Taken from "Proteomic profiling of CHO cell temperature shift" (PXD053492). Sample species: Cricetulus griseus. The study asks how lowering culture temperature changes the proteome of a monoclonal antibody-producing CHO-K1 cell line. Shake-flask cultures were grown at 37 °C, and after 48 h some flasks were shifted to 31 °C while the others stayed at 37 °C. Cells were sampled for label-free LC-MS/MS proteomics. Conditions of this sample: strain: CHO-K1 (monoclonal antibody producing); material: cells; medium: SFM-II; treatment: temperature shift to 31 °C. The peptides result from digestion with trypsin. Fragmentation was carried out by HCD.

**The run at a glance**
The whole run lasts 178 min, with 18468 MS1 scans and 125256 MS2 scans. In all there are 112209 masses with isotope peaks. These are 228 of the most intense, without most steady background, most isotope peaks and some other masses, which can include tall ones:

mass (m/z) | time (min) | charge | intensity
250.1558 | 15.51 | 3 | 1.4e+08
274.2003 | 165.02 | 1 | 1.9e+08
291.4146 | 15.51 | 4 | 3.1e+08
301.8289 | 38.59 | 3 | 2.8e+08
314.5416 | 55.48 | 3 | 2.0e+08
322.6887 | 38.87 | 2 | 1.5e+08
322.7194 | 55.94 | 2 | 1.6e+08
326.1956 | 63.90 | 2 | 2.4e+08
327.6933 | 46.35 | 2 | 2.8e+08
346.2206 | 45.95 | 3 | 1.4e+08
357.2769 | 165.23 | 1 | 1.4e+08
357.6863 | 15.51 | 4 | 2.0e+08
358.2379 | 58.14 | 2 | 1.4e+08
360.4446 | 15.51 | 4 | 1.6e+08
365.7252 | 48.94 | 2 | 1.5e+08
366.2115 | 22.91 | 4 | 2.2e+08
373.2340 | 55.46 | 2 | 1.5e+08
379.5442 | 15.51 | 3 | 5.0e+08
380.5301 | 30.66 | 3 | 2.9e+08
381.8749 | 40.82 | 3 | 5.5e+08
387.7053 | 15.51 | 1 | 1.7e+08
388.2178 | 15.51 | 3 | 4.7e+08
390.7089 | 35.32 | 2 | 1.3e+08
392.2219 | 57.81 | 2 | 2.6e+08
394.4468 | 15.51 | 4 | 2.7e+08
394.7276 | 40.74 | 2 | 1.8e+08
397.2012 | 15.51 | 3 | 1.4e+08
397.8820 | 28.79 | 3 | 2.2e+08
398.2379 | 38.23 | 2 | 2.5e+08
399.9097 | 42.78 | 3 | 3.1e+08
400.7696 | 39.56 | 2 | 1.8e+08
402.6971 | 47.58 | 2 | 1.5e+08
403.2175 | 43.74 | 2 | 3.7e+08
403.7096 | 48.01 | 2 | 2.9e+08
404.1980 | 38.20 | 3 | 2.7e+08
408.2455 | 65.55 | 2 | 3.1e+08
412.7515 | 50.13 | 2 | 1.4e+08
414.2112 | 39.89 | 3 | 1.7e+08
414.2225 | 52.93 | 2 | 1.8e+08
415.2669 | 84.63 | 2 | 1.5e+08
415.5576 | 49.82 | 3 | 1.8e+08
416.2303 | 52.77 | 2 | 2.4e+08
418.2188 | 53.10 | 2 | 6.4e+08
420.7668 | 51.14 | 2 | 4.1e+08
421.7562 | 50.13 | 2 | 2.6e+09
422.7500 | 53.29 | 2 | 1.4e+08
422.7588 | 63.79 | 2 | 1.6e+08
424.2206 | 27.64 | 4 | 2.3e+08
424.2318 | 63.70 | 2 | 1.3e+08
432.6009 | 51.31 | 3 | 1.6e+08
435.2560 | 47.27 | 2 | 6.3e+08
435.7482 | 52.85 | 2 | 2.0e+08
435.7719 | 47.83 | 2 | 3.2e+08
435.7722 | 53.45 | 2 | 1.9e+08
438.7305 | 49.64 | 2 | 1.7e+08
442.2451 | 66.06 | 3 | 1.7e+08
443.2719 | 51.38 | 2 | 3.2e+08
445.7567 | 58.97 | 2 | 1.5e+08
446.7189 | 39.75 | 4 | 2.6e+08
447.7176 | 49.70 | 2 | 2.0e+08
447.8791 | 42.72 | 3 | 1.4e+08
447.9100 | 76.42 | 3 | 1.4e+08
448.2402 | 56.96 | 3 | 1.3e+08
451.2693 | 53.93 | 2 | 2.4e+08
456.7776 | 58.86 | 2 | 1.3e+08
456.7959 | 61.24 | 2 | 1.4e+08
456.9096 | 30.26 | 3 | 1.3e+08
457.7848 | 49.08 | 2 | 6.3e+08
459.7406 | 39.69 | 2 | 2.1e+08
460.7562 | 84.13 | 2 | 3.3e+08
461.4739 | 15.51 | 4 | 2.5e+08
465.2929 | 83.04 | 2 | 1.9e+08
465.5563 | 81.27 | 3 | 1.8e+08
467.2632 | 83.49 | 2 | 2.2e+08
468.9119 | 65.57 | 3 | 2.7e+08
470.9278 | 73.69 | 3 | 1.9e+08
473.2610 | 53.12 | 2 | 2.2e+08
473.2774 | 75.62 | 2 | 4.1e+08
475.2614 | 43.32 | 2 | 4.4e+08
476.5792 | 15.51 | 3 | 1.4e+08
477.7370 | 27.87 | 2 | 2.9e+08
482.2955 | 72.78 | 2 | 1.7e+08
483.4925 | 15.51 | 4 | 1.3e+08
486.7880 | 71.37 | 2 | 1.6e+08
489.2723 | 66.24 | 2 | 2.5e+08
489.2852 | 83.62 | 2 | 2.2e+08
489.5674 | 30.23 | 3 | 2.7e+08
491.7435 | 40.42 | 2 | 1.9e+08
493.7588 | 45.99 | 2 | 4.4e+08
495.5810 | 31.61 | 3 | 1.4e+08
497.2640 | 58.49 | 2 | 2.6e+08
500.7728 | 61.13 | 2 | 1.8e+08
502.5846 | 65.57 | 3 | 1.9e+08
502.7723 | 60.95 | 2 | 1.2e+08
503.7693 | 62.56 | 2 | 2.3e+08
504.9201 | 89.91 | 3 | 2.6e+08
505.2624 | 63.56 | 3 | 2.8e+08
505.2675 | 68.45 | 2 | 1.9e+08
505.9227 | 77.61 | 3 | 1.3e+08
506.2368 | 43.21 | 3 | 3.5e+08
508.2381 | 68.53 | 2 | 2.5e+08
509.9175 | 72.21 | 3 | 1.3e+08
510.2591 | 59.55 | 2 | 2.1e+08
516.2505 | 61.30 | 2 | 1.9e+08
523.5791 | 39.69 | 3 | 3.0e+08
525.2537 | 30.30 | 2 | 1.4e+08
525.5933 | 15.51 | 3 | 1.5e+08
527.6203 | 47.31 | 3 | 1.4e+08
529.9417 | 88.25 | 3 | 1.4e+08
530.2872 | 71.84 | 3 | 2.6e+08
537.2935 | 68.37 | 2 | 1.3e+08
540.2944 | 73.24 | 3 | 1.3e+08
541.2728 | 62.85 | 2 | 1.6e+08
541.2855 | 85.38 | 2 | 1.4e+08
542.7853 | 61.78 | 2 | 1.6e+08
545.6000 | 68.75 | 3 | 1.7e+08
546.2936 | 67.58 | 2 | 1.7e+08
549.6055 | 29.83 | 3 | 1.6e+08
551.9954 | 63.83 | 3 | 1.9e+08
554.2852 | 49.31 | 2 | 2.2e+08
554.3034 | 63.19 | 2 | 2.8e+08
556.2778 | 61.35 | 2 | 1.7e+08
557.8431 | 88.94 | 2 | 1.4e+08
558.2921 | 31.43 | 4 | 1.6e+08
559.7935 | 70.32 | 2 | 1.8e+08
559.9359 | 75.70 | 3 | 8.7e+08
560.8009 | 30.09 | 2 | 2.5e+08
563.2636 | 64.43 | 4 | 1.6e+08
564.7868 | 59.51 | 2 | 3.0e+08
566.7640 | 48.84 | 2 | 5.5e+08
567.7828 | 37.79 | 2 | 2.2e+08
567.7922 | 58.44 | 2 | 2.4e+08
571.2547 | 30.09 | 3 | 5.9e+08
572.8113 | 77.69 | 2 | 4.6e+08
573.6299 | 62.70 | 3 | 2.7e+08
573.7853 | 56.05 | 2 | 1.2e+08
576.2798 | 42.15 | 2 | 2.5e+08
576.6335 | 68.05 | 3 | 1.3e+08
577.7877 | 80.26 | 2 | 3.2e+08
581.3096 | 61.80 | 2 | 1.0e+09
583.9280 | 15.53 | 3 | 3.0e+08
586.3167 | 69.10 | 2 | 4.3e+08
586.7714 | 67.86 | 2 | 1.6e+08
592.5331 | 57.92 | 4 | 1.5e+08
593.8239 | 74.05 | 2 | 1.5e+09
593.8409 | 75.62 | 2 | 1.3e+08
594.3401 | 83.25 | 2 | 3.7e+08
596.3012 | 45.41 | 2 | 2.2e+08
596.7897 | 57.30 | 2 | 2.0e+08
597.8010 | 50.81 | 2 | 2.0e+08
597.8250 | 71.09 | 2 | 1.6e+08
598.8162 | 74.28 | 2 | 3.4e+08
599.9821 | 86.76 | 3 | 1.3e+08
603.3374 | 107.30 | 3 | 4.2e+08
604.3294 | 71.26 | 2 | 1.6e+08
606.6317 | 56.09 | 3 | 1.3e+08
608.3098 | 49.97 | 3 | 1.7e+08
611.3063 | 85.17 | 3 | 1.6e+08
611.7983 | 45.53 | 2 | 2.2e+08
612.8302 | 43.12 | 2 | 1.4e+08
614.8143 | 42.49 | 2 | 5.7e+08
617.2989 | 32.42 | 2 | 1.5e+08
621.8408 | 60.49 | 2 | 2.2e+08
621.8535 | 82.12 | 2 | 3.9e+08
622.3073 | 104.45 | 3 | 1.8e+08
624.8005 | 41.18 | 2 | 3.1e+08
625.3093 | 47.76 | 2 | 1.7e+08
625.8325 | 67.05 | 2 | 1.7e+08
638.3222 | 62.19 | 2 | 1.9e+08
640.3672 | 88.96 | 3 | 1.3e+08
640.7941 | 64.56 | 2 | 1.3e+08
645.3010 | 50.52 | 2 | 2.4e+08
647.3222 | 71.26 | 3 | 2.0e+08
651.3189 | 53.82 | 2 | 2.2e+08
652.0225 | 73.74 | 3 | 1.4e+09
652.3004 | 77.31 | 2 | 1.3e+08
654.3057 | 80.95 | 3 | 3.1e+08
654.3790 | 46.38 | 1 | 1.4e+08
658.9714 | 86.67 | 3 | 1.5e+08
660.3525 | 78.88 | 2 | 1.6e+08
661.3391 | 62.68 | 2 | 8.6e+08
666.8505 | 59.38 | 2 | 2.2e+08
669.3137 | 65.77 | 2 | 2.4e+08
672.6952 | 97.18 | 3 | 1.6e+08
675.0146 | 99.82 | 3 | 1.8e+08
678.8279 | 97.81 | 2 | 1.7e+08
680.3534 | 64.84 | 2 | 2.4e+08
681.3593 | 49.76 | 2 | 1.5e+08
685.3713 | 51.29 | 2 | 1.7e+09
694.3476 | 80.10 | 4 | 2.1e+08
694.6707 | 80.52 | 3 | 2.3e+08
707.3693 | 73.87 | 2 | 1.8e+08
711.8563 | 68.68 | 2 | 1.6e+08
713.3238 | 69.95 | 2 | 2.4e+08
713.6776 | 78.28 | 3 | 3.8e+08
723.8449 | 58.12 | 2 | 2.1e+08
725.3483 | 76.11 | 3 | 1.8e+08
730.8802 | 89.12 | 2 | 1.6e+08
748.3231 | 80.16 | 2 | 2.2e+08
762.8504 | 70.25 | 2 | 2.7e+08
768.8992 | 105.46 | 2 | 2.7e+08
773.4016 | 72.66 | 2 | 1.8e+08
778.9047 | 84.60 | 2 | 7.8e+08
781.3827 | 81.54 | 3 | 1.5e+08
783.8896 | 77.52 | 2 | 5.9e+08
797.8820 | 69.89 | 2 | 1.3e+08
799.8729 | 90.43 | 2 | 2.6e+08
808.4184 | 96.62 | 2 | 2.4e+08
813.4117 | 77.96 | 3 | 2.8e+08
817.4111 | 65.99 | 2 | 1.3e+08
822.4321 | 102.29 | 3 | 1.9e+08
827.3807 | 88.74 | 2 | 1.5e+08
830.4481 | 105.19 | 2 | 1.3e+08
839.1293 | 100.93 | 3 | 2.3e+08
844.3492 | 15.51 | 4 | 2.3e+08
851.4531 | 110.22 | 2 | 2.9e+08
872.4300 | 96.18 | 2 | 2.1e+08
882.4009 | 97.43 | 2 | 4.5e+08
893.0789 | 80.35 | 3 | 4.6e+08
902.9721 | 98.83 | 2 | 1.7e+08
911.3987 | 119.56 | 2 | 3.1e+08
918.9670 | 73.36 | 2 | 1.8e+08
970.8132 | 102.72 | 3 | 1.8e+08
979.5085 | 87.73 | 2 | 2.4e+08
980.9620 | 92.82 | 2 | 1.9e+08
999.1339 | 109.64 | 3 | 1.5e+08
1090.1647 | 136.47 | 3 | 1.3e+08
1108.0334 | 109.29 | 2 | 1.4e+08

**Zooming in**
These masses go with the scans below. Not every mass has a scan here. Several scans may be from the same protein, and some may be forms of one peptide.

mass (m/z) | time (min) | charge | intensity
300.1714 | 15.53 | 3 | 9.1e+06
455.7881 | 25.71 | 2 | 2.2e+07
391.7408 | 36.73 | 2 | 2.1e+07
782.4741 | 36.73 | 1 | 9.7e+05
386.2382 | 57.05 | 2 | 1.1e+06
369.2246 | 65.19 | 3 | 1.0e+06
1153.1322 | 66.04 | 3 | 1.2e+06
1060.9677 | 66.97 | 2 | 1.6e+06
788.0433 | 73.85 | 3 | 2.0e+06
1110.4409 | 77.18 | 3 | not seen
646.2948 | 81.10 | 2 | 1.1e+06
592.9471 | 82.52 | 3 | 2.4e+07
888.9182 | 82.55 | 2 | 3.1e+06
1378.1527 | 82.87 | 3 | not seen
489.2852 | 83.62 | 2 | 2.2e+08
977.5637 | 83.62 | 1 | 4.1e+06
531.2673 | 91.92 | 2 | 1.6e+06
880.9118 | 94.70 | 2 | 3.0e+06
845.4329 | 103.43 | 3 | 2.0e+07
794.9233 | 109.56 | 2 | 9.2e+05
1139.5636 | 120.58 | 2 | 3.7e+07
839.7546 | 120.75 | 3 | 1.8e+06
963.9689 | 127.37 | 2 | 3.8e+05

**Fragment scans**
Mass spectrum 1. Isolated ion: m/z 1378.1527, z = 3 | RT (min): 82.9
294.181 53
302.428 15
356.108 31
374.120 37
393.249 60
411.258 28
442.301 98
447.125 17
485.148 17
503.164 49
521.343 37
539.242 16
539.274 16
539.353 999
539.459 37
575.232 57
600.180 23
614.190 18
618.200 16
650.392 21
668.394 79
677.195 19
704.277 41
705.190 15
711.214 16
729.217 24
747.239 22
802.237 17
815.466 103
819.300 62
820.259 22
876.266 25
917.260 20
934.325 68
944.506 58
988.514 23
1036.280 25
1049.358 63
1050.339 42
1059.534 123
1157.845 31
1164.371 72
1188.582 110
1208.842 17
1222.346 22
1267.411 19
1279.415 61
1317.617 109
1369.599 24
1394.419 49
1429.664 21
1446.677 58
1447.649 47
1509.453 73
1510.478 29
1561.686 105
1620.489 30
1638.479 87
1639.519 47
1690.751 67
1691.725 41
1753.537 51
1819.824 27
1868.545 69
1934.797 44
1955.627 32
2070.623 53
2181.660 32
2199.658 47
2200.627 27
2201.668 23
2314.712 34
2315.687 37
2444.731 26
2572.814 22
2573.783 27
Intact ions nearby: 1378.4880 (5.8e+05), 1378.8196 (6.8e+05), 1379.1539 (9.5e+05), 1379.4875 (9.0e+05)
Likeliest peptide: KENSDEDEDDDDDEDDSDEDEDDEEEDEFEPPVVK (90%)
Source protein: a variant or close relative of Nucleolin (Ncl, A0A8C2QPD9)
Fragment ions: 294.181 -> internal PPV, 356.108 -> internal EDE-H2O, 374.120 -> internal EDE, 393.249 -> internal PPVV, 442.301 -> y4, 503.164 -> internal DEEE, 539.353 -> y5, 650.392 -> y6-H2O, 668.394 -> y6, 815.466 -> y7, 944.506 -> y8, 1059.534 -> y9, 1188.582 -> y10, 1317.617 -> y11, 1561.686 -> y13

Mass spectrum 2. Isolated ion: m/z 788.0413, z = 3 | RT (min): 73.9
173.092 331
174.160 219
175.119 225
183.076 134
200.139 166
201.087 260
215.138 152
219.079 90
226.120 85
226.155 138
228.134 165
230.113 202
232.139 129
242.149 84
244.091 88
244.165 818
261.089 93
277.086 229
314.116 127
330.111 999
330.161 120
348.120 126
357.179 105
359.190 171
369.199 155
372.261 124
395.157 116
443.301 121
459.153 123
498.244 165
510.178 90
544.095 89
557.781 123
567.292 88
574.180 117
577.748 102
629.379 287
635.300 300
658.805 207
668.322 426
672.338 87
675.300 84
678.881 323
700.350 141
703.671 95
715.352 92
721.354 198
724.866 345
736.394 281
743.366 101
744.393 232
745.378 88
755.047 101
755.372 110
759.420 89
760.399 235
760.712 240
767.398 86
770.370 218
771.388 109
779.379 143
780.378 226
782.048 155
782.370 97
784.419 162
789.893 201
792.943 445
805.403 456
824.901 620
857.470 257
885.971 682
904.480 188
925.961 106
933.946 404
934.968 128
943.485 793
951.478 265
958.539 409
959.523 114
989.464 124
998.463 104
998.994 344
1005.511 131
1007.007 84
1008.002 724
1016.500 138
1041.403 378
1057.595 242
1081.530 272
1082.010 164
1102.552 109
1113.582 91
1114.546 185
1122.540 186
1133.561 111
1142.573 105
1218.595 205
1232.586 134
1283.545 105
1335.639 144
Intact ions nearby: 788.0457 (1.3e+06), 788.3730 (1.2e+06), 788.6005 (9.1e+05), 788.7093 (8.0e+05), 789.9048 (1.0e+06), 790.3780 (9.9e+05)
Likeliest peptide: EAM[+15.9949]EDGEIDGNKVTLDWAKPK (99%)
Source protein: Nucleolin (Ncl, A0A8C2QPD9)
Fragment ions: 173.092 -> a2, 183.076 -> b2-H2O, 200.139 -> internal AK, 201.087 -> b2, 215.138 -> internal TL, 219.079 -> internal AM[+15.9949], 226.155 -> y2-H2O, 244.165 -> y2, 277.086 -> internal M[+15.9949]E, 330.111 -> b3-H2O, 348.120 -> b3, 372.261 -> y3, 443.301 -> y4, 459.153 -> b4-H2O, 574.180 -> b5-H2O, 629.379 -> y5, 672.338 -> y18³⁺, 678.881 -> y12²⁺, 721.354 -> y19³⁺, 736.394 -> y13²⁺, 744.393 -> y6, 782.048 -> p-H2O³⁺, 782.370 -> p-NH3³⁺, 784.419 -> y14-NH3²⁺, 792.943 -> y14²⁺, 857.470 -> y15²⁺, 885.971 -> y16²⁺, 934.968 -> y17-NH3²⁺, 943.485 -> y17²⁺, 958.539 -> y8, 998.994 -> y18-H2O²⁺, 1008.002 -> y18²⁺, 1057.595 -> y9, 1081.530 -> y19²⁺

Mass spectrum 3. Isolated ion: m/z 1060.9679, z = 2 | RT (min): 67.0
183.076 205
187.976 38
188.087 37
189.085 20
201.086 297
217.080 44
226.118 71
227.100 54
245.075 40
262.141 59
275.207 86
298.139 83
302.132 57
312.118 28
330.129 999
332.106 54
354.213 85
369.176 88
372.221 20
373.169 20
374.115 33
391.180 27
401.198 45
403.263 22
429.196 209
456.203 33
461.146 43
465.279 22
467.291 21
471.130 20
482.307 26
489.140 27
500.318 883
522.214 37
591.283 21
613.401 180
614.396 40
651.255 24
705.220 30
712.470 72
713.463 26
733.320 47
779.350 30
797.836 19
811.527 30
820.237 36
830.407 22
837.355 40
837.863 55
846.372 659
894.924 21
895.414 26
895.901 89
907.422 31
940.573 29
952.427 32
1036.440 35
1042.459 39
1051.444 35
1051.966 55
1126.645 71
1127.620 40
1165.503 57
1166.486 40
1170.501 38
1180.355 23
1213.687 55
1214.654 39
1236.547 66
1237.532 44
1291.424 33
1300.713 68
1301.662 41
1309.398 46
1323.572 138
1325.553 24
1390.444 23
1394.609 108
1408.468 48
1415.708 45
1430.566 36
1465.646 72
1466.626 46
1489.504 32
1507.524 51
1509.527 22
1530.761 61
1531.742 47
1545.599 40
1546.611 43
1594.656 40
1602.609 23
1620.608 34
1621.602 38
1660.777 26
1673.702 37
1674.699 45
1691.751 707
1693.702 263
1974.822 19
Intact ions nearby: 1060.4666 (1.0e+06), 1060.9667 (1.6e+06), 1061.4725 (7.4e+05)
Likeliest peptide: SEDEEDDSSGEEVVIPQKK as its M+1 isotope (90%)
Source protein: Nucleolin (Ncl, A0A8C2QPD9)
Fragment ions: 189.085 -> a2, 217.080 -> b2, 275.207 -> y2, 332.106 -> b3, 354.213 -> internal PQK, 374.115 -> internal EDE, 403.263 -> y3, 461.146 -> b4, 467.291 -> internal IPQK, 482.307 -> y4-H2O, 489.140 -> internal DEED, 500.318 -> y4, 613.401 -> y5, 705.220 -> b6, 712.470 -> y6, 811.527 -> y7, 820.237 -> b7, 830.407 -> y15²⁺, 894.924 -> y16²⁺, 940.573 -> y8, 952.427 -> y17²⁺, 1051.966 -> p-NH3²⁺, 1126.645 -> y10, 1180.355 -> b11, 1213.687 -> y11, 1291.424 -> b12-H2O, 1300.713 -> y12, 1309.398 -> b12, 1390.444 -> b13-H2O, 1408.468 -> b13, 1415.708 -> y13, 1489.504 -> b14-H2O, 1507.524 -> b14, 1530.761 -> y14, 1602.609 -> b15-H2O, 1620.608 -> b15, 1621.602 -> b15 iso1

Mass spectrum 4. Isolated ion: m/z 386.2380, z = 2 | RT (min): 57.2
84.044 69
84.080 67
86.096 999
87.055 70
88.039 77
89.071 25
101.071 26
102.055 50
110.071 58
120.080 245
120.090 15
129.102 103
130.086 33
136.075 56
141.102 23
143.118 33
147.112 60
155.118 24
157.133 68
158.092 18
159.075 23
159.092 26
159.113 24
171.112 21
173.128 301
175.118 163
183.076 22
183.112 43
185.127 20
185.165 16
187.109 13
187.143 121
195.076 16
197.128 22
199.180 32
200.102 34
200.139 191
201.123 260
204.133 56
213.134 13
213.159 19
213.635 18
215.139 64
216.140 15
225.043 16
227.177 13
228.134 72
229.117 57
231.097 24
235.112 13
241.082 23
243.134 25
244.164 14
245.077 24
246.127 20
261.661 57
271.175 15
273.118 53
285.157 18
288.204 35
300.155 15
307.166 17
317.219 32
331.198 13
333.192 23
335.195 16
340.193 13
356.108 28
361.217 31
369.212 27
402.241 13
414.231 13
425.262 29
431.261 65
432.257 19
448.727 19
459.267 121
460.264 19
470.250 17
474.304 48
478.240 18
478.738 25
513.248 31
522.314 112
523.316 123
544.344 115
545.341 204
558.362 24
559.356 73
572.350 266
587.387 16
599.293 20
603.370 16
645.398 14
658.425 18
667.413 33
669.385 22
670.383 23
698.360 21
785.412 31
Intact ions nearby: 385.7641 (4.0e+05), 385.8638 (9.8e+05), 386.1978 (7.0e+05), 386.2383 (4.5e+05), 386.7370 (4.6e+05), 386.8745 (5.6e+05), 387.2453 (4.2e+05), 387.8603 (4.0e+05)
Likeliest peptide: KAAVTPGK (40%) or NLINLGK (30%)
Source protein: Nucleolin (Ncl, A0A8C2QPD9), if the peptide is right
Fragment ions (first sequence): 84.080 -> imm. K-NH3, 129.102 -> y1-H2O, 130.086 -> y1-NH3, 147.112 -> y1, 183.112 -> b2-NH3, 187.109 -> y2-NH3, 200.139 -> b2, 204.133 -> y2, 271.175 -> b3

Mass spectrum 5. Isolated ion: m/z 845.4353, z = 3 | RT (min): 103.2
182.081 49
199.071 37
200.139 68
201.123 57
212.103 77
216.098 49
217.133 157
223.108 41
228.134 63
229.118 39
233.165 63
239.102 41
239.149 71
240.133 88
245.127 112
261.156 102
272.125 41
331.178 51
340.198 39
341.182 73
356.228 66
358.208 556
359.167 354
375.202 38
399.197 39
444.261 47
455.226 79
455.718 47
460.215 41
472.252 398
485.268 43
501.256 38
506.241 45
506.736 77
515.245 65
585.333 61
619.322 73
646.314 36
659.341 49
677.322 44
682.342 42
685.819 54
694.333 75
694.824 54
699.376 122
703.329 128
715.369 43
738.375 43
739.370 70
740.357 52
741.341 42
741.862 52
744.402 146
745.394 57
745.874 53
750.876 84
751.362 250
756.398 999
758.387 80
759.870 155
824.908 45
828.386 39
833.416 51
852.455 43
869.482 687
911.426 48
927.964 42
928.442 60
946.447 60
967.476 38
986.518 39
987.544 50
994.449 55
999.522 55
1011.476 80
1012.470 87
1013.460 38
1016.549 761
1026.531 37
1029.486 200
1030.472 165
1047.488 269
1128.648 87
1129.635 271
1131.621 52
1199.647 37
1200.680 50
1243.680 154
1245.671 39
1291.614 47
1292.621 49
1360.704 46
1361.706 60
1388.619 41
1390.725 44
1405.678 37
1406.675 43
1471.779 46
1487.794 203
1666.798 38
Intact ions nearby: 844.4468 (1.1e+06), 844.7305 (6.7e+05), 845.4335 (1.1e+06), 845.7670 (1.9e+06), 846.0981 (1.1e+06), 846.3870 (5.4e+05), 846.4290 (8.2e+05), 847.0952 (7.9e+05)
Likeliest peptide: QKVEGSESTTPFNLFIGNLNPNK (99%)
Source protein: Nucleolin (Ncl, A0A8C2QPD9)
Fragment ions: 200.139 -> internal NL-CO, 201.123 -> internal VE-CO, 212.103 -> internal NP, 217.133 -> internal PF-CO, 228.134 -> internal NL, 229.118 -> internal VE, 239.149 -> b2-H2O, 240.133 -> b2-NH3, 245.127 -> internal PF, 261.156 -> y2, 340.198 -> y3-H2O, 341.182 -> y3-NH3, 356.228 -> b3, 358.208 -> y3, 375.202 -> internal FNL, 399.197 -> internal GNLN, 455.226 -> y4-NH3, 460.215 -> internal TPFN, 472.252 -> y4, 485.268 -> b4, 515.245 -> b10-H2O²⁺, 585.333 -> y5, 619.322 -> internal PFNLF, 646.314 -> b12²⁺, 682.342 -> y6-NH3, 694.333 -> b13-H2O²⁺, 694.824 -> b13-NH3²⁺, 699.376 -> y6, 703.329 -> b13²⁺, 739.370 -> y7-NH3, 740.357 -> b7-H2O, 741.341 -> b7-NH3, 744.402 -> y13²⁺, 750.876 -> b14-H2O²⁺, 751.362 -> b14-NH3²⁺, 756.398 -> y7, 759.870 -> b14²⁺, 833.416 -> b15²⁺, 852.455 -> y8-NH3, 869.482 -> y8, 928.442 -> b9-H2O, 946.447 -> b9, 999.522 -> y9-NH3, 1016.549 -> y9, 1029.486 -> b10-H2O, 1030.472 -> b10-NH3, 1047.488 -> b10, 1129.635 -> y10, 1243.680 -> y11, 1291.614 -> b12, 1292.621 -> b12 iso1, 1388.619 -> b13-NH3, 1390.725 -> y12, 1487.794 -> y13

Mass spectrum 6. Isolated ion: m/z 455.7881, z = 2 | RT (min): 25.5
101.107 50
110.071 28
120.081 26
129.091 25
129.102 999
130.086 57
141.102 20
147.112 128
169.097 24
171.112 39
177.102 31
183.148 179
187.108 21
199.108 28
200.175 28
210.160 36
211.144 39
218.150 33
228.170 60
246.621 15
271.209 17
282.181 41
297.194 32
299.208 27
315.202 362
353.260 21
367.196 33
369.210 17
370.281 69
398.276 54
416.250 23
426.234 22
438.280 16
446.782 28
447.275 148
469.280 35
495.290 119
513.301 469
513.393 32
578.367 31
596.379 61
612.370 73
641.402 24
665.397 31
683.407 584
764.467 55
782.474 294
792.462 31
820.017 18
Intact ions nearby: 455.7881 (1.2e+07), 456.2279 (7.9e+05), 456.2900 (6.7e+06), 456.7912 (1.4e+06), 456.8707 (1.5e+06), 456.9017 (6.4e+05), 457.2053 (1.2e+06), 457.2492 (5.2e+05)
Likeliest peptide: KVAVPTPAK (99%)
Source protein: Nucleolin (Ncl, A0A8C2QPD9)
Fragment ions: 101.107 -> a1, 129.102 -> y1-H2O, 130.086 -> y1-NH3, 141.102 -> internal PA-CO, 147.112 -> y1, 169.097 -> internal PA, 171.112 -> internal VA, 199.108 -> internal PT, 200.175 -> a2, 210.160 -> b2-H2O, 211.144 -> b2-NH3, 218.150 -> y2, 228.170 -> b2, 271.209 -> a3, 282.181 -> b3-NH3, 297.194 -> y3-H2O, 299.208 -> b3, 315.202 -> y3, 367.196 -> internal PTPA, 369.210 -> internal AVPT, 370.281 -> a4, 398.276 -> b4, 416.250 -> y4, 446.782 -> p-H2O²⁺, 447.275 -> p-NH3²⁺, 495.290 -> y5-H2O, 513.301 -> y5, 578.367 -> b6-H2O, 596.379 -> b6, 612.370 -> y6, 665.397 -> y7-H2O, 683.407 -> y7, 764.467 -> b8, 782.474 -> y8

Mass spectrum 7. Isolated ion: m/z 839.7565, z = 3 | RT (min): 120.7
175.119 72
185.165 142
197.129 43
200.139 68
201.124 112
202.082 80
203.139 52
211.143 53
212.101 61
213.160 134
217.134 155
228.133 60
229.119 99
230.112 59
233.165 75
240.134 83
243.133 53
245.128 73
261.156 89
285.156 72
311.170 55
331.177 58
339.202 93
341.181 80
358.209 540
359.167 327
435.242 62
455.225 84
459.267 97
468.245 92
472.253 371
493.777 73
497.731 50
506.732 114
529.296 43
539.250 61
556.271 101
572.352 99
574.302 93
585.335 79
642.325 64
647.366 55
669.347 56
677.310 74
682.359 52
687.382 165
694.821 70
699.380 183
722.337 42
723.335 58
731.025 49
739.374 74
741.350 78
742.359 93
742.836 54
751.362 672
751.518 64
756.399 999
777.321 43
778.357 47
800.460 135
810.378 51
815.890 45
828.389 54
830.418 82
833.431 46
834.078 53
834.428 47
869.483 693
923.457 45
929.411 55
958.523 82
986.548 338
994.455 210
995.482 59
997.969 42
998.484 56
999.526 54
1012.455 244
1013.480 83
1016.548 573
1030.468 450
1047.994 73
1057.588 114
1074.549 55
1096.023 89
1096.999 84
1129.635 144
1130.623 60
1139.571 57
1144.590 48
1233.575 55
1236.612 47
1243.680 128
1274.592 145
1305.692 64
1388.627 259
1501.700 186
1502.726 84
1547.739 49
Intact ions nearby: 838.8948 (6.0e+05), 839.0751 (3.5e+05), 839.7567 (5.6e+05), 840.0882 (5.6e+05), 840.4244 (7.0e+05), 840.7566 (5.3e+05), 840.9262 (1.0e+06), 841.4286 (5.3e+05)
Relative to scan 5, this peptide measures about 17.04 Da lighter. Shared peaks include that scan's y4, y5, y6, y7, y8, y9, y10 and y11. Shifted by that mass, divided by the ion's charge: scan 5's b9 to 929.411, b10 to 1030.468, b12 to 1274.592, b13²⁺ to 694.821, b14²⁺ to 751.362.
Likeliest peptide: [-17.0265]-QKVEGSESTTPFNLFIGNLNPNK (99%)
Source protein: Nucleolin (Ncl, A0A8C2QPD9)
Fragment ions: 200.139 -> internal NL-CO, 201.124 -> internal VE-CO, 212.101 -> internal NP, 217.134 -> internal PF-CO, 228.133 -> internal NL, 229.119 -> internal VE, 240.134 -> b2, 245.128 -> internal PF, 261.156 -> y2, 285.156 -> internal IGN, 339.202 -> b3, 341.181 -> y3-NH3, 358.209 -> y3, 435.242 -> y8²⁺, 455.225 -> y4-NH3, 468.245 -> b4, 472.253 -> y4, 506.732 -> b10-H2O²⁺, 585.335 -> y5, 682.359 -> y6-NH3, 694.821 -> b13²⁺, 699.380 -> y6, 723.335 -> b7-H2O, 739.374 -> y7-NH3, 742.359 -> b14-H2O²⁺, 751.362 -> b14²⁺, 756.399 -> y7, 815.890 -> b15-H2O²⁺, 834.078 -> p-NH3³⁺, 869.483 -> y8, 929.411 -> b9, 999.526 -> y9-NH3, 1012.455 -> b10-H2O, 1016.548 -> y9, 1030.468 -> b10, 1129.635 -> y10, 1139.571 -> y21²⁺, 1243.680 -> y11, 1274.592 -> b12, 1388.627 -> b13, 1501.700 -> b14

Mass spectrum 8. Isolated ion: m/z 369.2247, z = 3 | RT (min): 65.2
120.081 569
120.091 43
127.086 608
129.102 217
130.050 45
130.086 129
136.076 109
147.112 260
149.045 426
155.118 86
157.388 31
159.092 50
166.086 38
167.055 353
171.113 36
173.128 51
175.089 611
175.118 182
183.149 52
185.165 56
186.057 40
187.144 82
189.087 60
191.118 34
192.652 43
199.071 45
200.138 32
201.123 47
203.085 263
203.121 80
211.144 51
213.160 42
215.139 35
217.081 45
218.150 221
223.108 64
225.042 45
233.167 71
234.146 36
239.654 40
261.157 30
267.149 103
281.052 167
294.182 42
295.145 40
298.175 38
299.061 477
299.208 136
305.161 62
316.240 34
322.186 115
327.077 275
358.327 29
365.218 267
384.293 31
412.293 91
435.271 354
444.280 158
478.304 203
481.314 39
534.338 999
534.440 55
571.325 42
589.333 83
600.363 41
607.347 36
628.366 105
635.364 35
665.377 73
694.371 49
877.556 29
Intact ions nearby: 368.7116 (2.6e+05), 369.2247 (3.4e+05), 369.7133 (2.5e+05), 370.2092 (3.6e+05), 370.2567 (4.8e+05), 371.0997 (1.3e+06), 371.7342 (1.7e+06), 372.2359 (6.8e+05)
Likeliest peptide: KVAISELFAK (99%)
Source protein: Nucleolin (Ncl, A0A8C2QPD9)
Fragment ions: 120.081 -> imm. F, 129.102 -> y1-H2O, 130.086 -> y1-NH3, 147.112 -> y1, 200.138 -> y2-H2O, 201.123 -> y2-NH3, 211.144 -> b2-NH3, 218.150 -> y2, 239.654 -> y4²⁺, 299.208 -> b3, 365.218 -> y3, 384.293 -> a4, 412.293 -> b4, 478.304 -> y4, 481.314 -> b5-H2O, 589.333 -> y5-H2O, 607.347 -> y5, 628.366 -> b6, 694.371 -> y6

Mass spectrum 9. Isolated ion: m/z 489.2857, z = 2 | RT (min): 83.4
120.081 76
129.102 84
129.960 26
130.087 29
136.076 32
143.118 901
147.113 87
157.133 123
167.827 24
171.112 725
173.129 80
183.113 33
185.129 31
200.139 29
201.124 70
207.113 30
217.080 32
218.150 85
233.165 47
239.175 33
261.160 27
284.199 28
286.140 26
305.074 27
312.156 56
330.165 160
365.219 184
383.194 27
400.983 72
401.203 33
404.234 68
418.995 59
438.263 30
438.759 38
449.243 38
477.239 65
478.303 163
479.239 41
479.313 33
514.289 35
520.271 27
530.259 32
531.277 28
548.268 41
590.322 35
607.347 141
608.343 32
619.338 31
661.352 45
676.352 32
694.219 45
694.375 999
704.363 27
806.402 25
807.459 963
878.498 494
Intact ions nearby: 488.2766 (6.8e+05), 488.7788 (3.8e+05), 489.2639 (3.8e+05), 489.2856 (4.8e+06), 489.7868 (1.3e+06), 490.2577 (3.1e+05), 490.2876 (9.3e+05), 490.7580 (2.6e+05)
Against scan 8, this peptide measures about 128.10 Da lighter. The peaks in common include scan 8's y1, y2, y3, y4, y5 and y6. Shifted by that mass: scan 8's b3 to 171.112 (b2 here), b4 to 284.199 (b3 here).
Likeliest peptide: VAISELFAK (99%)
Source protein: Nucleolin (Ncl, A0A8C2QPD9)
Fragment ions: 120.081 -> imm. F, 129.102 -> y1-H2O, 130.087 -> y1-NH3, 143.118 -> a2, 147.113 -> y1, 157.133 -> internal AI-CO, 171.112 -> b2, 185.129 -> internal AI, 200.139 -> y2-H2O, 201.124 -> y2-NH3, 217.080 -> internal SE, 218.150 -> y2, 233.165 -> internal LF-CO, 261.160 -> internal LF, 284.199 -> b3, 312.156 -> internal ISE-H2O, 330.165 -> internal ISE, 365.219 -> y3, 401.203 -> internal AISE, 404.234 -> y7²⁺, 478.303 -> y4, 590.322 -> y5-NH3, 607.347 -> y5, 694.375 -> y6, 807.459 -> y7, 878.498 -> y8

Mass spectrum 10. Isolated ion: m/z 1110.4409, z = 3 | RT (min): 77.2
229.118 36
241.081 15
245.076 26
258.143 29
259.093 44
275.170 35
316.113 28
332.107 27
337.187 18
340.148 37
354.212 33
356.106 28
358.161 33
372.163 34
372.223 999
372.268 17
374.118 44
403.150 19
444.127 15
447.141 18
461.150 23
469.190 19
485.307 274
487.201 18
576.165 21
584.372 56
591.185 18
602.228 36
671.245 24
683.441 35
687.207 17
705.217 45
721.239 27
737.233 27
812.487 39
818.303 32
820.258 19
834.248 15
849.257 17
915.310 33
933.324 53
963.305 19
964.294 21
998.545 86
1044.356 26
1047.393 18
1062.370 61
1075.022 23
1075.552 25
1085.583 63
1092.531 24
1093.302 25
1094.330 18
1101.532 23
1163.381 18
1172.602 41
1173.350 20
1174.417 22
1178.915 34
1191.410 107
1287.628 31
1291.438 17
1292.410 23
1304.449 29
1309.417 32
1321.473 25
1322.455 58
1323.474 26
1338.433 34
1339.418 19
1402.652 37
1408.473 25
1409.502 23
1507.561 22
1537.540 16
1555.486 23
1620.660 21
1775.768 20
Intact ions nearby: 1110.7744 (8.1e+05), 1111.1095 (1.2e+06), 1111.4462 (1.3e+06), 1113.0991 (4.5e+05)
Likeliest peptide: EVEEDSEDEEM[+15.9949]SEDEEDDSSGEEVVIPQK (99%)
Source protein: Nucleolin (Ncl, A0A8C2QPD9)
Fragment ions: 229.118 -> b2, 241.081 -> internal EE-H2O, 245.076 -> internal ED, 258.143 -> y2-NH3, 259.093 -> internal EE, 275.170 -> y2, 316.113 -> internal GEE, 332.107 -> internal EDS, 340.148 -> b3-H2O, 354.212 -> y3-H2O, 356.106 -> internal EED-H2O, 358.161 -> b3, 372.223 -> y3, 374.118 -> internal EED, 461.150 -> internal EEDS, 469.190 -> b4-H2O, 485.307 -> y4, 487.201 -> b4, 584.372 -> y5, 602.228 -> b5, 671.245 -> b6-H2O, 683.441 -> y6, 812.487 -> y7, 818.303 -> b7, 915.310 -> b8-H2O, 933.324 -> b8, 998.545 -> y9, 1044.356 -> b9-H2O, 1062.370 -> b9, 1085.583 -> y10, 1172.602 -> y11, 1191.410 -> b10, 1287.628 -> y12, 1338.433 -> b11, 1402.652 -> y13, 1775.768 -> y16

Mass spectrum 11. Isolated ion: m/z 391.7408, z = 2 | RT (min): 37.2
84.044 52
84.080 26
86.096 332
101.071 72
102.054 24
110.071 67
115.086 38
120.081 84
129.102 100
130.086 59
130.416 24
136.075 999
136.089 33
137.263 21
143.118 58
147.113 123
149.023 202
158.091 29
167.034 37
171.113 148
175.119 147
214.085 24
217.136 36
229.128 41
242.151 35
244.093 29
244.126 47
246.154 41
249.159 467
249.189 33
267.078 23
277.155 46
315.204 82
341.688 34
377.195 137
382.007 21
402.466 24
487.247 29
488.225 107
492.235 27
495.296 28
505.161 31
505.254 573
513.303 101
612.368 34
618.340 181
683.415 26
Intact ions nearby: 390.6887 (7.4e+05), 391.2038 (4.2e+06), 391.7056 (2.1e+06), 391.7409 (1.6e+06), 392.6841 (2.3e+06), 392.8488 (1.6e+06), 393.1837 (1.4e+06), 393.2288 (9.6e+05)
Compared with scan 6, the neutral mass is about 128.09 Da lighter. Shared peaks include that scan's y1, y3, y5, y6 and y7. Shifted by that mass: scan 6's b3 to 171.113 (b2 here).
Likeliest peptide: VAVPTPAK (90%)
Source protein: Nucleolin (Ncl, A0A8C2QPD9)
Fragment ions: 84.080 -> imm. K-NH3, 129.102 -> y1-H2O, 130.086 -> y1-NH3, 143.118 -> a2, 147.113 -> y1, 171.113 -> b2, 315.204 -> y3, 495.296 -> y5-H2O, 513.303 -> y5, 612.368 -> y6, 683.415 -> y7

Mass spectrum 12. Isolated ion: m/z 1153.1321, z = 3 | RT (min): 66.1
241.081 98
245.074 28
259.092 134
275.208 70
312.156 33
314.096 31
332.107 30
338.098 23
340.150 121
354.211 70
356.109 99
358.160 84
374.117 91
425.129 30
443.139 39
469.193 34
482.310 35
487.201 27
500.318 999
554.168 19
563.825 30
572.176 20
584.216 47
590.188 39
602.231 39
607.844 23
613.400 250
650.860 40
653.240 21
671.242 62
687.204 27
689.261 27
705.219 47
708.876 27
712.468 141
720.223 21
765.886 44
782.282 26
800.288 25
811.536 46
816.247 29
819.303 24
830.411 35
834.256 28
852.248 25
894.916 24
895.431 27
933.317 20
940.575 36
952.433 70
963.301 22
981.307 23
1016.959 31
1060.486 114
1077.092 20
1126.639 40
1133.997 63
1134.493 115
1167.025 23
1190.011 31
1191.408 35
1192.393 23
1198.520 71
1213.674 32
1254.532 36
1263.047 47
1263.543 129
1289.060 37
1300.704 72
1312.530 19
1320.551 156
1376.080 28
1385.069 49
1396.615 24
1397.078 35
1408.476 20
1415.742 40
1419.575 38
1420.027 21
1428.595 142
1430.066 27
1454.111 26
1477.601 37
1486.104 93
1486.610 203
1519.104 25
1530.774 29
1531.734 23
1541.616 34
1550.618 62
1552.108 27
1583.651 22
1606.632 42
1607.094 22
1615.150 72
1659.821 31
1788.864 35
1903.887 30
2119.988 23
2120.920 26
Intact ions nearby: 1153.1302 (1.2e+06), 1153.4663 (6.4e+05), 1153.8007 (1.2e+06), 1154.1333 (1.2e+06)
Compared with scan 10, the neutral mass is about 128.07 Da heavier. Recurring here: scan 10's b3, b4, b5, b8 and b10. Shifted by that mass: that scan's y7 to 940.575 (y8 here), y9 to 1126.639 (y10 here), y10 to 1213.674 (y11 here), y11 to 1300.704 (y12 here).
Likeliest peptide: EVEEDSEDEEM[+15.9949]SEDEEDDSSGEEVVIPQKK (99%)
Source protein: Nucleolin (Ncl, A0A8C2QPD9)
Fragment ions: 241.081 -> internal EE-H2O, 245.074 -> internal ED, 259.092 -> internal EE, 275.208 -> y2, 314.096 -> internal EDS-H2O, 332.107 -> internal EDS, 340.150 -> b3-H2O, 354.211 -> internal PQK, 356.109 -> internal EED-H2O, 358.160 -> b3, 374.117 -> internal EED, 469.193 -> b4-H2O, 482.310 -> y4-H2O, 487.201 -> b4, 500.318 -> y4, 563.825 -> y10²⁺, 584.216 -> b5-H2O, 602.231 -> b5, 613.400 -> y5, 650.860 -> y12²⁺, 671.242 -> b6-H2O, 689.261 -> b6, 712.468 -> y6, 765.886 -> y14²⁺, 800.288 -> b7-H2O, 811.536 -> y7, 830.411 -> y15²⁺, 894.916 -> y16²⁺, 933.317 -> b8, 940.575 -> y8, 952.433 -> y17²⁺, 1016.959 -> y18²⁺, 1060.486 -> y19²⁺, 1077.092 -> y28³⁺, 1126.639 -> y10, 1133.997 -> y20²⁺, 1134.493 -> y20²⁺ iso1, 1190.011 -> y21-NH3²⁺, 1191.408 -> b10, 1198.520 -> y21²⁺, 1213.674 -> y11, 1254.532 -> y22-NH3²⁺, 1263.047 -> y22²⁺, 1263.543 -> y22²⁺ iso1, 1300.704 -> y12, 1320.551 -> y23²⁺, 1376.080 -> y24-H2O²⁺, 1385.069 -> y24²⁺, 1415.742 -> y13, 1419.575 -> y25-H2O²⁺, 1428.595 -> y25²⁺, 1454.111 -> y26-CH4SO²⁺, 1477.601 -> y26-NH3²⁺, 1486.104 -> y26²⁺, 1486.610 -> y26²⁺ iso1, 1530.774 -> y14, 1541.616 -> y27-H2O²⁺, 1550.618 -> y27²⁺, 1606.632 -> y28-NH3²⁺, 1615.150 -> y28²⁺, 1659.821 -> y15, 1788.864 -> y16, 1903.887 -> y17, 2119.988 -> y19

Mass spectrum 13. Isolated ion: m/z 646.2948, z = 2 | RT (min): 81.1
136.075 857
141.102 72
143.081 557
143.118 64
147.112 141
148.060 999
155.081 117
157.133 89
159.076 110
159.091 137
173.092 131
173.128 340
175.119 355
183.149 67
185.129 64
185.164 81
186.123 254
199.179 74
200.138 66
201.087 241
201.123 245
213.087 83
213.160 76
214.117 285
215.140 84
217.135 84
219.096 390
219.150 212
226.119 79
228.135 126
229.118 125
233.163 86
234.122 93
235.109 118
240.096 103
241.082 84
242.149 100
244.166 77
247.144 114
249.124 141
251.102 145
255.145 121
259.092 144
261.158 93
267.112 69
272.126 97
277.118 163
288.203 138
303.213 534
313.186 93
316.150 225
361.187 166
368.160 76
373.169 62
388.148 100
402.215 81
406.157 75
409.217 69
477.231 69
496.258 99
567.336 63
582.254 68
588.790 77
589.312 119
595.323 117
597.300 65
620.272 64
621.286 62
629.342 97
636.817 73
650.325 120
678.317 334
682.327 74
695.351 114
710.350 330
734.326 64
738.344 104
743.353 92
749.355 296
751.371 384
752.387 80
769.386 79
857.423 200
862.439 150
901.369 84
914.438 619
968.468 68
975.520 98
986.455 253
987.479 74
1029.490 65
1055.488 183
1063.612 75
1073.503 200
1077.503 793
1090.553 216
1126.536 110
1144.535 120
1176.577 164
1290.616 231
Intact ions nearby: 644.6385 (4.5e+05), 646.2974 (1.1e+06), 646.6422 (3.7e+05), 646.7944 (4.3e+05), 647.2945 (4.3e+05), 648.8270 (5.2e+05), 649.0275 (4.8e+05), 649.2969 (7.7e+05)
Likeliest peptide: KFGYVDFESAE (99%)
Source protein: Nucleolin (Ncl, A0A8C2QPD9)
Fragment ions: 136.075 -> imm. Y, 148.060 -> y1, 201.087 -> y2-H2O, 219.096 -> y2, 368.160 -> internal FGY, 496.258 -> b4, 595.323 -> b5, 710.350 -> b6, 857.423 -> b7, 968.468 -> b8-H2O, 986.455 -> b8, 1055.488 -> b9-H2O, 1073.503 -> b9, 1126.536 -> b10-H2O, 1144.535 -> b10

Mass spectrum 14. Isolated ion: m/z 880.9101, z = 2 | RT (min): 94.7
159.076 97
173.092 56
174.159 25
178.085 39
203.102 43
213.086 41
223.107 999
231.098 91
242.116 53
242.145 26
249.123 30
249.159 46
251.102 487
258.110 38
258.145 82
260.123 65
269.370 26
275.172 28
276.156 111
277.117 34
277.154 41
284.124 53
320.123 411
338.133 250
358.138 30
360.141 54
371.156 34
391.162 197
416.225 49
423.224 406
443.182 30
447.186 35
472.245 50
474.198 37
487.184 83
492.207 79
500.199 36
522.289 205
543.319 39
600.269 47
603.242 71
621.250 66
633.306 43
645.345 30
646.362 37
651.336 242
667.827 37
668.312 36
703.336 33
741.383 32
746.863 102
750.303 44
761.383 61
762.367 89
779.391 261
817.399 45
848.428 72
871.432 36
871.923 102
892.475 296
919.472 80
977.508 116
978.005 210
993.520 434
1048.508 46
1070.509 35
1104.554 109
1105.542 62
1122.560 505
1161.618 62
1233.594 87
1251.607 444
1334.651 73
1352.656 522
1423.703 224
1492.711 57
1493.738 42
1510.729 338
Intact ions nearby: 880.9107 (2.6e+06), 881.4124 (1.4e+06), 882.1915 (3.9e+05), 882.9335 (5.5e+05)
Likeliest peptide: SYSATEETLQEVFEK (99%)
Source protein: Nucleolin (Ncl, A0A8C2QPD9)
Fragment ions: 159.076 -> internal SA, 173.092 -> internal AT, 203.102 -> internal TE-CO, 213.086 -> internal TE-H2O, 223.107 -> a2, 231.098 -> internal TE, 249.123 -> internal FE-CO, 251.102 -> b2, 258.110 -> internal QE, 258.145 -> y2-H2O, 260.123 -> internal SAT, 276.156 -> y2, 277.117 -> internal FE, 320.123 -> b3-H2O, 338.133 -> b3, 360.141 -> internal TEE, 391.162 -> b4-H2O, 423.224 -> y3, 492.207 -> b5-H2O, 522.289 -> y4, 621.250 -> b6-H2O, 651.336 -> y5, 667.827 -> y11-H2O²⁺, 668.312 -> y11-NH3²⁺, 703.336 -> y12-H2O²⁺, 746.863 -> y13-H2O²⁺, 750.303 -> b7-H2O, 761.383 -> y6-H2O, 762.367 -> y6-NH3, 779.391 -> y6, 892.475 -> y7, 993.520 -> y8, 1104.554 -> y9-H2O, 1105.542 -> y9-NH3, 1122.560 -> y9, 1233.594 -> y10-H2O, 1251.607 -> y10, 1334.651 -> y11-H2O, 1352.656 -> y11, 1423.703 -> y12, 1492.711 -> y13-H2O, 1510.729 -> y13

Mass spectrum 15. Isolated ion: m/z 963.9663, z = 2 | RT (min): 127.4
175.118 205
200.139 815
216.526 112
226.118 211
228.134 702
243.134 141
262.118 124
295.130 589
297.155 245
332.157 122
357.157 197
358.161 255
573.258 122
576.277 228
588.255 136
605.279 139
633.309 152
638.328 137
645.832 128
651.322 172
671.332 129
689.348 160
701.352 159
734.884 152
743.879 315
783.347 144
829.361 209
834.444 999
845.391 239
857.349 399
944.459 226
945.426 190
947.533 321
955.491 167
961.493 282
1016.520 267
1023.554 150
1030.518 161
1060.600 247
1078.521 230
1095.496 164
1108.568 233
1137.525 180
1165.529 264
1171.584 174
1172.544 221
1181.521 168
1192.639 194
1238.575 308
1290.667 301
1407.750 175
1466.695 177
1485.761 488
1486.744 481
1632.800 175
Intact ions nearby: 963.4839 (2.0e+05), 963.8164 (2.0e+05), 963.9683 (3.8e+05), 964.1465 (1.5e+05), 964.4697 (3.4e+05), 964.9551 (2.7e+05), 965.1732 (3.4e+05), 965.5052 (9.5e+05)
Likeliest peptide: NLSFNITEDELKEVFE (90%)
Source protein: Nucleolin (Ncl, A0A8C2QPD9)
Fragment ions: 200.139 -> a2, 228.134 -> b2, 295.130 -> y2, 297.155 -> b3-H2O, 358.161 -> internal DEL, 576.277 -> b5, 651.322 -> y5, 689.348 -> b6, 1137.525 -> y9, 1238.575 -> y10, 1632.800 -> b14

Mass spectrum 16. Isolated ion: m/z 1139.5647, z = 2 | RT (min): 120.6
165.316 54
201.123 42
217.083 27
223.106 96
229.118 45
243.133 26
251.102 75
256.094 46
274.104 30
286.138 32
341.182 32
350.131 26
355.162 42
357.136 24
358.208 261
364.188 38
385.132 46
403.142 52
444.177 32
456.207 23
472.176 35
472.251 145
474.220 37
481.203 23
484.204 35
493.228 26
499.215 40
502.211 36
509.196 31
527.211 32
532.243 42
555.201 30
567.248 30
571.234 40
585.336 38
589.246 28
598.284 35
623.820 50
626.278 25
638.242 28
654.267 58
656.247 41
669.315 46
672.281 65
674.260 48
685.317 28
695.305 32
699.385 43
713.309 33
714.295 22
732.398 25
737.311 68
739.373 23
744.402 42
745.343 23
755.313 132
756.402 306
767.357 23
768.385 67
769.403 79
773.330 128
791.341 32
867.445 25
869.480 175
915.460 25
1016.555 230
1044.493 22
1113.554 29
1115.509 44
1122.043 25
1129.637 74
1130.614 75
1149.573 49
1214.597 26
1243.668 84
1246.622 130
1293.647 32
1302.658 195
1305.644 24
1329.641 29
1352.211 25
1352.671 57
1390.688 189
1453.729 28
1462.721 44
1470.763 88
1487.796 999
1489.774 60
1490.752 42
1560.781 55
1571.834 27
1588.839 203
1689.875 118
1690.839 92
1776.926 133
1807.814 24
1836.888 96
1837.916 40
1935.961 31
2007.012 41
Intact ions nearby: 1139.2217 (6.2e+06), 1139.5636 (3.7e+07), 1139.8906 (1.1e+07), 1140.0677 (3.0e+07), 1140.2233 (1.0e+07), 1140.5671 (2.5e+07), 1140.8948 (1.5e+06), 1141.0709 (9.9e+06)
Against scan 5, the neutral mass is about 256.17 Da lighter. Shared peaks include scan 5's y6, y7, y8, y9, y10, y11, y13 and y13²⁺.
Likeliest peptide: VEGSESTTPFNLFIGNLNPNK (99%)
Source protein: Nucleolin (Ncl, A0A8C2QPD9)
Fragment ions: 201.123 -> a2, 217.083 -> internal SE, 229.118 -> b2, 256.094 -> internal EGS-H2O, 274.104 -> internal EGS, 286.138 -> b3, 341.182 -> y3-NH3, 355.162 -> b4-H2O, 358.208 -> y3, 403.142 -> internal EGSE, 472.251 -> y4, 474.220 -> a5, 484.204 -> b5-H2O, 502.211 -> b5, 571.234 -> b6-H2O, 585.336 -> y5, 589.246 -> b6, 672.281 -> b7-H2O, 699.385 -> y6, 739.373 -> y7-NH3, 744.402 -> y13²⁺, 756.402 -> y7, 773.330 -> b8-H2O, 791.341 -> b8, 869.480 -> y8, 1016.555 -> y9, 1129.637 -> y10, 1243.668 -> y11, 1470.763 -> y13-NH3, 1487.796 -> y13, 1571.834 -> y14-NH3, 1588.839 -> y14, 1689.875 -> y15, 1776.926 -> y16
Probable second peptide in the scan: SYIEGYVPSQADVAVFEAVSGPPPADLC[+57.0215]HALR [z=3] - 251.102 -> b2, 364.188 -> b3, 493.228 -> b4, 713.309 -> b6, 1390.688 -> y13, 1560.781 -> y15, 1935.961 -> y18, 2007.012 -> y19

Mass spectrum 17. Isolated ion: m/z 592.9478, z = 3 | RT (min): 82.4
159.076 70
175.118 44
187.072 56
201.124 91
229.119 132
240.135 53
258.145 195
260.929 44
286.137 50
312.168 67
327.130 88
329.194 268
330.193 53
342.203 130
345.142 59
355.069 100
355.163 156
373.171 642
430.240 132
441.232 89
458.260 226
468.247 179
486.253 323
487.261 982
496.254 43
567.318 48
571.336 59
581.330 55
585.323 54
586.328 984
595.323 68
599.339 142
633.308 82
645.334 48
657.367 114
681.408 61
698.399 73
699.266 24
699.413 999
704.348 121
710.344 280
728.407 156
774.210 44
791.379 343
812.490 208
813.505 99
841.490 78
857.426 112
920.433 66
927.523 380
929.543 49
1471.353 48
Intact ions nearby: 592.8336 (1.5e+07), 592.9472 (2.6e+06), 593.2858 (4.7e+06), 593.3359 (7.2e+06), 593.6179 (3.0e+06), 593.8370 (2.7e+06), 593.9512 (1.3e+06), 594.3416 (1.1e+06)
Relative to scan 13, this peptide measures about 485.25 Da heavier. Recurring here: scan 13's b4, b5, b6 and b7. Moved by the same mass: that scan's y1 to 633.308 (y5 here), y2 to 704.348 (y6 here).
Likeliest peptide: KFGYVDFESAEDLEK (99%)
Source protein: Nucleolin (Ncl, A0A8C2QPD9)
Fragment ions: 258.145 -> y2-H2O, 486.253 -> y4-H2O, 496.254 -> b4, 595.323 -> b5, 633.308 -> y5, 704.348 -> y6, 710.344 -> b6, 791.379 -> y7, 857.426 -> b7, 920.433 -> y8
Probable second peptide in the scan: SGIDILVGTPGR [z=2] - 175.118 -> y1, 329.194 -> y3, 373.171 -> b4, 430.240 -> y4, 487.261 -> y5, 586.328 -> y6, 599.339 -> b6, 699.413 -> y7, 927.523 -> y9

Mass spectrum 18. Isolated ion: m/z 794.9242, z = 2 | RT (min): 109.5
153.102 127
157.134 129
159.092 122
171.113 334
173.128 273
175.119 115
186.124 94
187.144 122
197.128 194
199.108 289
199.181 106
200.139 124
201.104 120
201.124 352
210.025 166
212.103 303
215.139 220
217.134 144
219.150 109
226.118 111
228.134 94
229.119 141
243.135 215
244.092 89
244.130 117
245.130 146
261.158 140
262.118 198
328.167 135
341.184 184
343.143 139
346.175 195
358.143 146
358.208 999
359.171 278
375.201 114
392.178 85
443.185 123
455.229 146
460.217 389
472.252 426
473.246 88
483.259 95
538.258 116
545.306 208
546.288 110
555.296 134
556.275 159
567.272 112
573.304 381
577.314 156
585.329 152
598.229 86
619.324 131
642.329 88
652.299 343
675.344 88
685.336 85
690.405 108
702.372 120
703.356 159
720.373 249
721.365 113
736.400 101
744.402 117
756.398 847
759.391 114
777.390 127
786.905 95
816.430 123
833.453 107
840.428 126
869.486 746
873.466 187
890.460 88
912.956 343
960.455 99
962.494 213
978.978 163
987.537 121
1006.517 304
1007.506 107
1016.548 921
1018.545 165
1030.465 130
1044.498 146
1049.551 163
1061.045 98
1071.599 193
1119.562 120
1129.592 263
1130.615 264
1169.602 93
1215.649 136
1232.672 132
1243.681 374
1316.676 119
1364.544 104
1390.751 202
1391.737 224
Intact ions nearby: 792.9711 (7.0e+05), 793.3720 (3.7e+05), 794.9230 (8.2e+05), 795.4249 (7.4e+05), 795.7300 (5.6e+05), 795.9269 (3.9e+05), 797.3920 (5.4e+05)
Against scan 16, this peptide measures about 689.28 Da lighter. The peaks in common include that scan's y3, y4, y5, y7, y8, y9, y11 and y13²⁺.
Likeliest peptide: TPFNLFIGNLNPNK (99%)
Source protein: Nucleolin (Ncl, A0A8C2QPD9)
Fragment ions: 171.113 -> a2, 199.108 -> b2, 200.139 -> internal NL-CO, 212.103 -> internal NP, 217.134 -> internal PF-CO, 228.134 -> internal NL, 244.130 -> y2-NH3, 245.130 -> internal PF, 261.158 -> y2, 262.118 -> internal FN, 328.167 -> b3-H2O, 341.184 -> y3-NH3, 346.175 -> b3, 358.208 -> y3, 359.171 -> internal PFN, 375.201 -> internal FNL, 443.185 -> b4-NH3, 455.229 -> y4-NH3, 460.217 -> b4, 472.252 -> y4, 545.306 -> a5, 555.296 -> b5-H2O, 556.275 -> b5-NH3, 573.304 -> b5, 585.329 -> y5, 619.324 -> internal PFNLF, 702.372 -> b6-H2O, 703.356 -> b6-NH3, 720.373 -> b6, 744.402 -> y13²⁺, 756.398 -> y7, 816.430 -> b7-NH3, 833.453 -> b7, 869.486 -> y8, 873.466 -> b8-NH3, 890.460 -> b8, 1016.548 -> y9, 1243.681 -> y11, 1390.751 -> y12

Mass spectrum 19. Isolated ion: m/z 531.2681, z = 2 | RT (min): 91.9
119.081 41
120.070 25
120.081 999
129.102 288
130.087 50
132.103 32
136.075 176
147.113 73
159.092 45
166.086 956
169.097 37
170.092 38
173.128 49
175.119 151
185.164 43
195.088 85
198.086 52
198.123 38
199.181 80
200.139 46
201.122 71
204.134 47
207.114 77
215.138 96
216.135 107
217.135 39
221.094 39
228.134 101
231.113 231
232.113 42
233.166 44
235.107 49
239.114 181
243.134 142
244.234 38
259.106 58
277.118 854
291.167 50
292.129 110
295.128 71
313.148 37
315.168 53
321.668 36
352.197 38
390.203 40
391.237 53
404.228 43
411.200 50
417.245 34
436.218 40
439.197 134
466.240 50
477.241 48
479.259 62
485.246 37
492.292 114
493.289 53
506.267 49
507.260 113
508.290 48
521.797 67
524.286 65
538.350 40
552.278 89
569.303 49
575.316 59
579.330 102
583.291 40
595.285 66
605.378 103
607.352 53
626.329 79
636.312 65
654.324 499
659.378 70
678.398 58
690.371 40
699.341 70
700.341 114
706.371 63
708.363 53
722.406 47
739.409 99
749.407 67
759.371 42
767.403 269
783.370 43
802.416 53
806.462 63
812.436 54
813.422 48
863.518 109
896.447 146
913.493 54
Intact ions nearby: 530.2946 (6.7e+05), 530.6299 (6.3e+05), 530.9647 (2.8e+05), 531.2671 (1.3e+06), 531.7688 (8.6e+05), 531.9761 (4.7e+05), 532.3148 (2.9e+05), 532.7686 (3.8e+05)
Likeliest peptide: SKGYAFIEF (98%)
Source protein: Nucleolin (Ncl, A0A8C2QPD9)
Fragment ions: 120.081 -> imm. F, 136.075 -> imm. Y, 166.086 -> y1, 198.123 -> b2-H2O, 207.114 -> internal YA-CO, 215.138 -> internal IE-CO, 216.135 -> b2, 221.094 -> internal GY, 235.107 -> internal YA, 243.134 -> internal IE, 277.118 -> y2-H2O, 292.129 -> internal GYA, 295.128 -> y2, 390.203 -> y3-H2O, 436.218 -> b4, 439.197 -> internal GYAF, 479.259 -> a5, 507.260 -> b5, 626.329 -> y5, 636.312 -> b6-H2O, 654.324 -> b6, 739.409 -> a7, 749.407 -> b7-H2O, 767.403 -> b7, 896.447 -> b8

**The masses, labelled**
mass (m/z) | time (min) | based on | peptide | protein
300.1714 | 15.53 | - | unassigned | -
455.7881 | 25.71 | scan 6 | KVAVPTPAK | Ncl
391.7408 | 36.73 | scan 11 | VAVPTPAK | Ncl
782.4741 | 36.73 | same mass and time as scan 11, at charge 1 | VAVPTPAK | Ncl
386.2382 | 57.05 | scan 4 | KAAVTPGK (only a guess) | Ncl, if the peptide is right
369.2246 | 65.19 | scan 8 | KVAISELFAK | Ncl
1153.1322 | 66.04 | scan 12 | EVEEDSEDEEM[+15.9949]SEDEEDDSSGEEVVIPQKK | Ncl
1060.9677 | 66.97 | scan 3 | SEDEEDDSSGEEVVIPQKK as its M+1 isotope | Ncl
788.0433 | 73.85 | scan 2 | EAM[+15.9949]EDGEIDGNKVTLDWAKPK | Ncl
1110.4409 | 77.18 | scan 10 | EVEEDSEDEEM[+15.9949]SEDEEDDSSGEEVVIPQK | Ncl
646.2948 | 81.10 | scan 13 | KFGYVDFESAE | Ncl
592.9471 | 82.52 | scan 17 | KFGYVDFESAEDLEK | Ncl
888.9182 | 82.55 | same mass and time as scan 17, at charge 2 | KFGYVDFESAEDLEK | Ncl
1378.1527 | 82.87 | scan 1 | KENSDEDEDDDDDEDDSDEDEDDEEEDEFEPPVVK | a variant or close relative of Ncl
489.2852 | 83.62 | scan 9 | VAISELFAK | Ncl
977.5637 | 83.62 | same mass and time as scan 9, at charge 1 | VAISELFAK | Ncl
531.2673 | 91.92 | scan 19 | SKGYAFIEF | Ncl
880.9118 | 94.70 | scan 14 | SYSATEETLQEVFEK | Ncl
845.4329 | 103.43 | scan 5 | QKVEGSESTTPFNLFIGNLNPNK | Ncl
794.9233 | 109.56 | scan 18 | TPFNLFIGNLNPNK | Ncl
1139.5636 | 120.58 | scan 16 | VEGSESTTPFNLFIGNLNPNK | Ncl
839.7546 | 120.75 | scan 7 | [-17.0265]-QKVEGSESTTPFNLFIGNLNPNK | Ncl
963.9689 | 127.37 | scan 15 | NLSFNITEDELKEVFE | Ncl

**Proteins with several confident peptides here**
- Scans 1, 2, 3, 5, 6, 7, 8, 9, 10, 11, 12, 13, 14, 15, 16, 17, 18 and 19: 17 peptides of Nucleolin (Ncl, A0A8C2QPD9) or of its close relatives. Scan 4 may belong here too.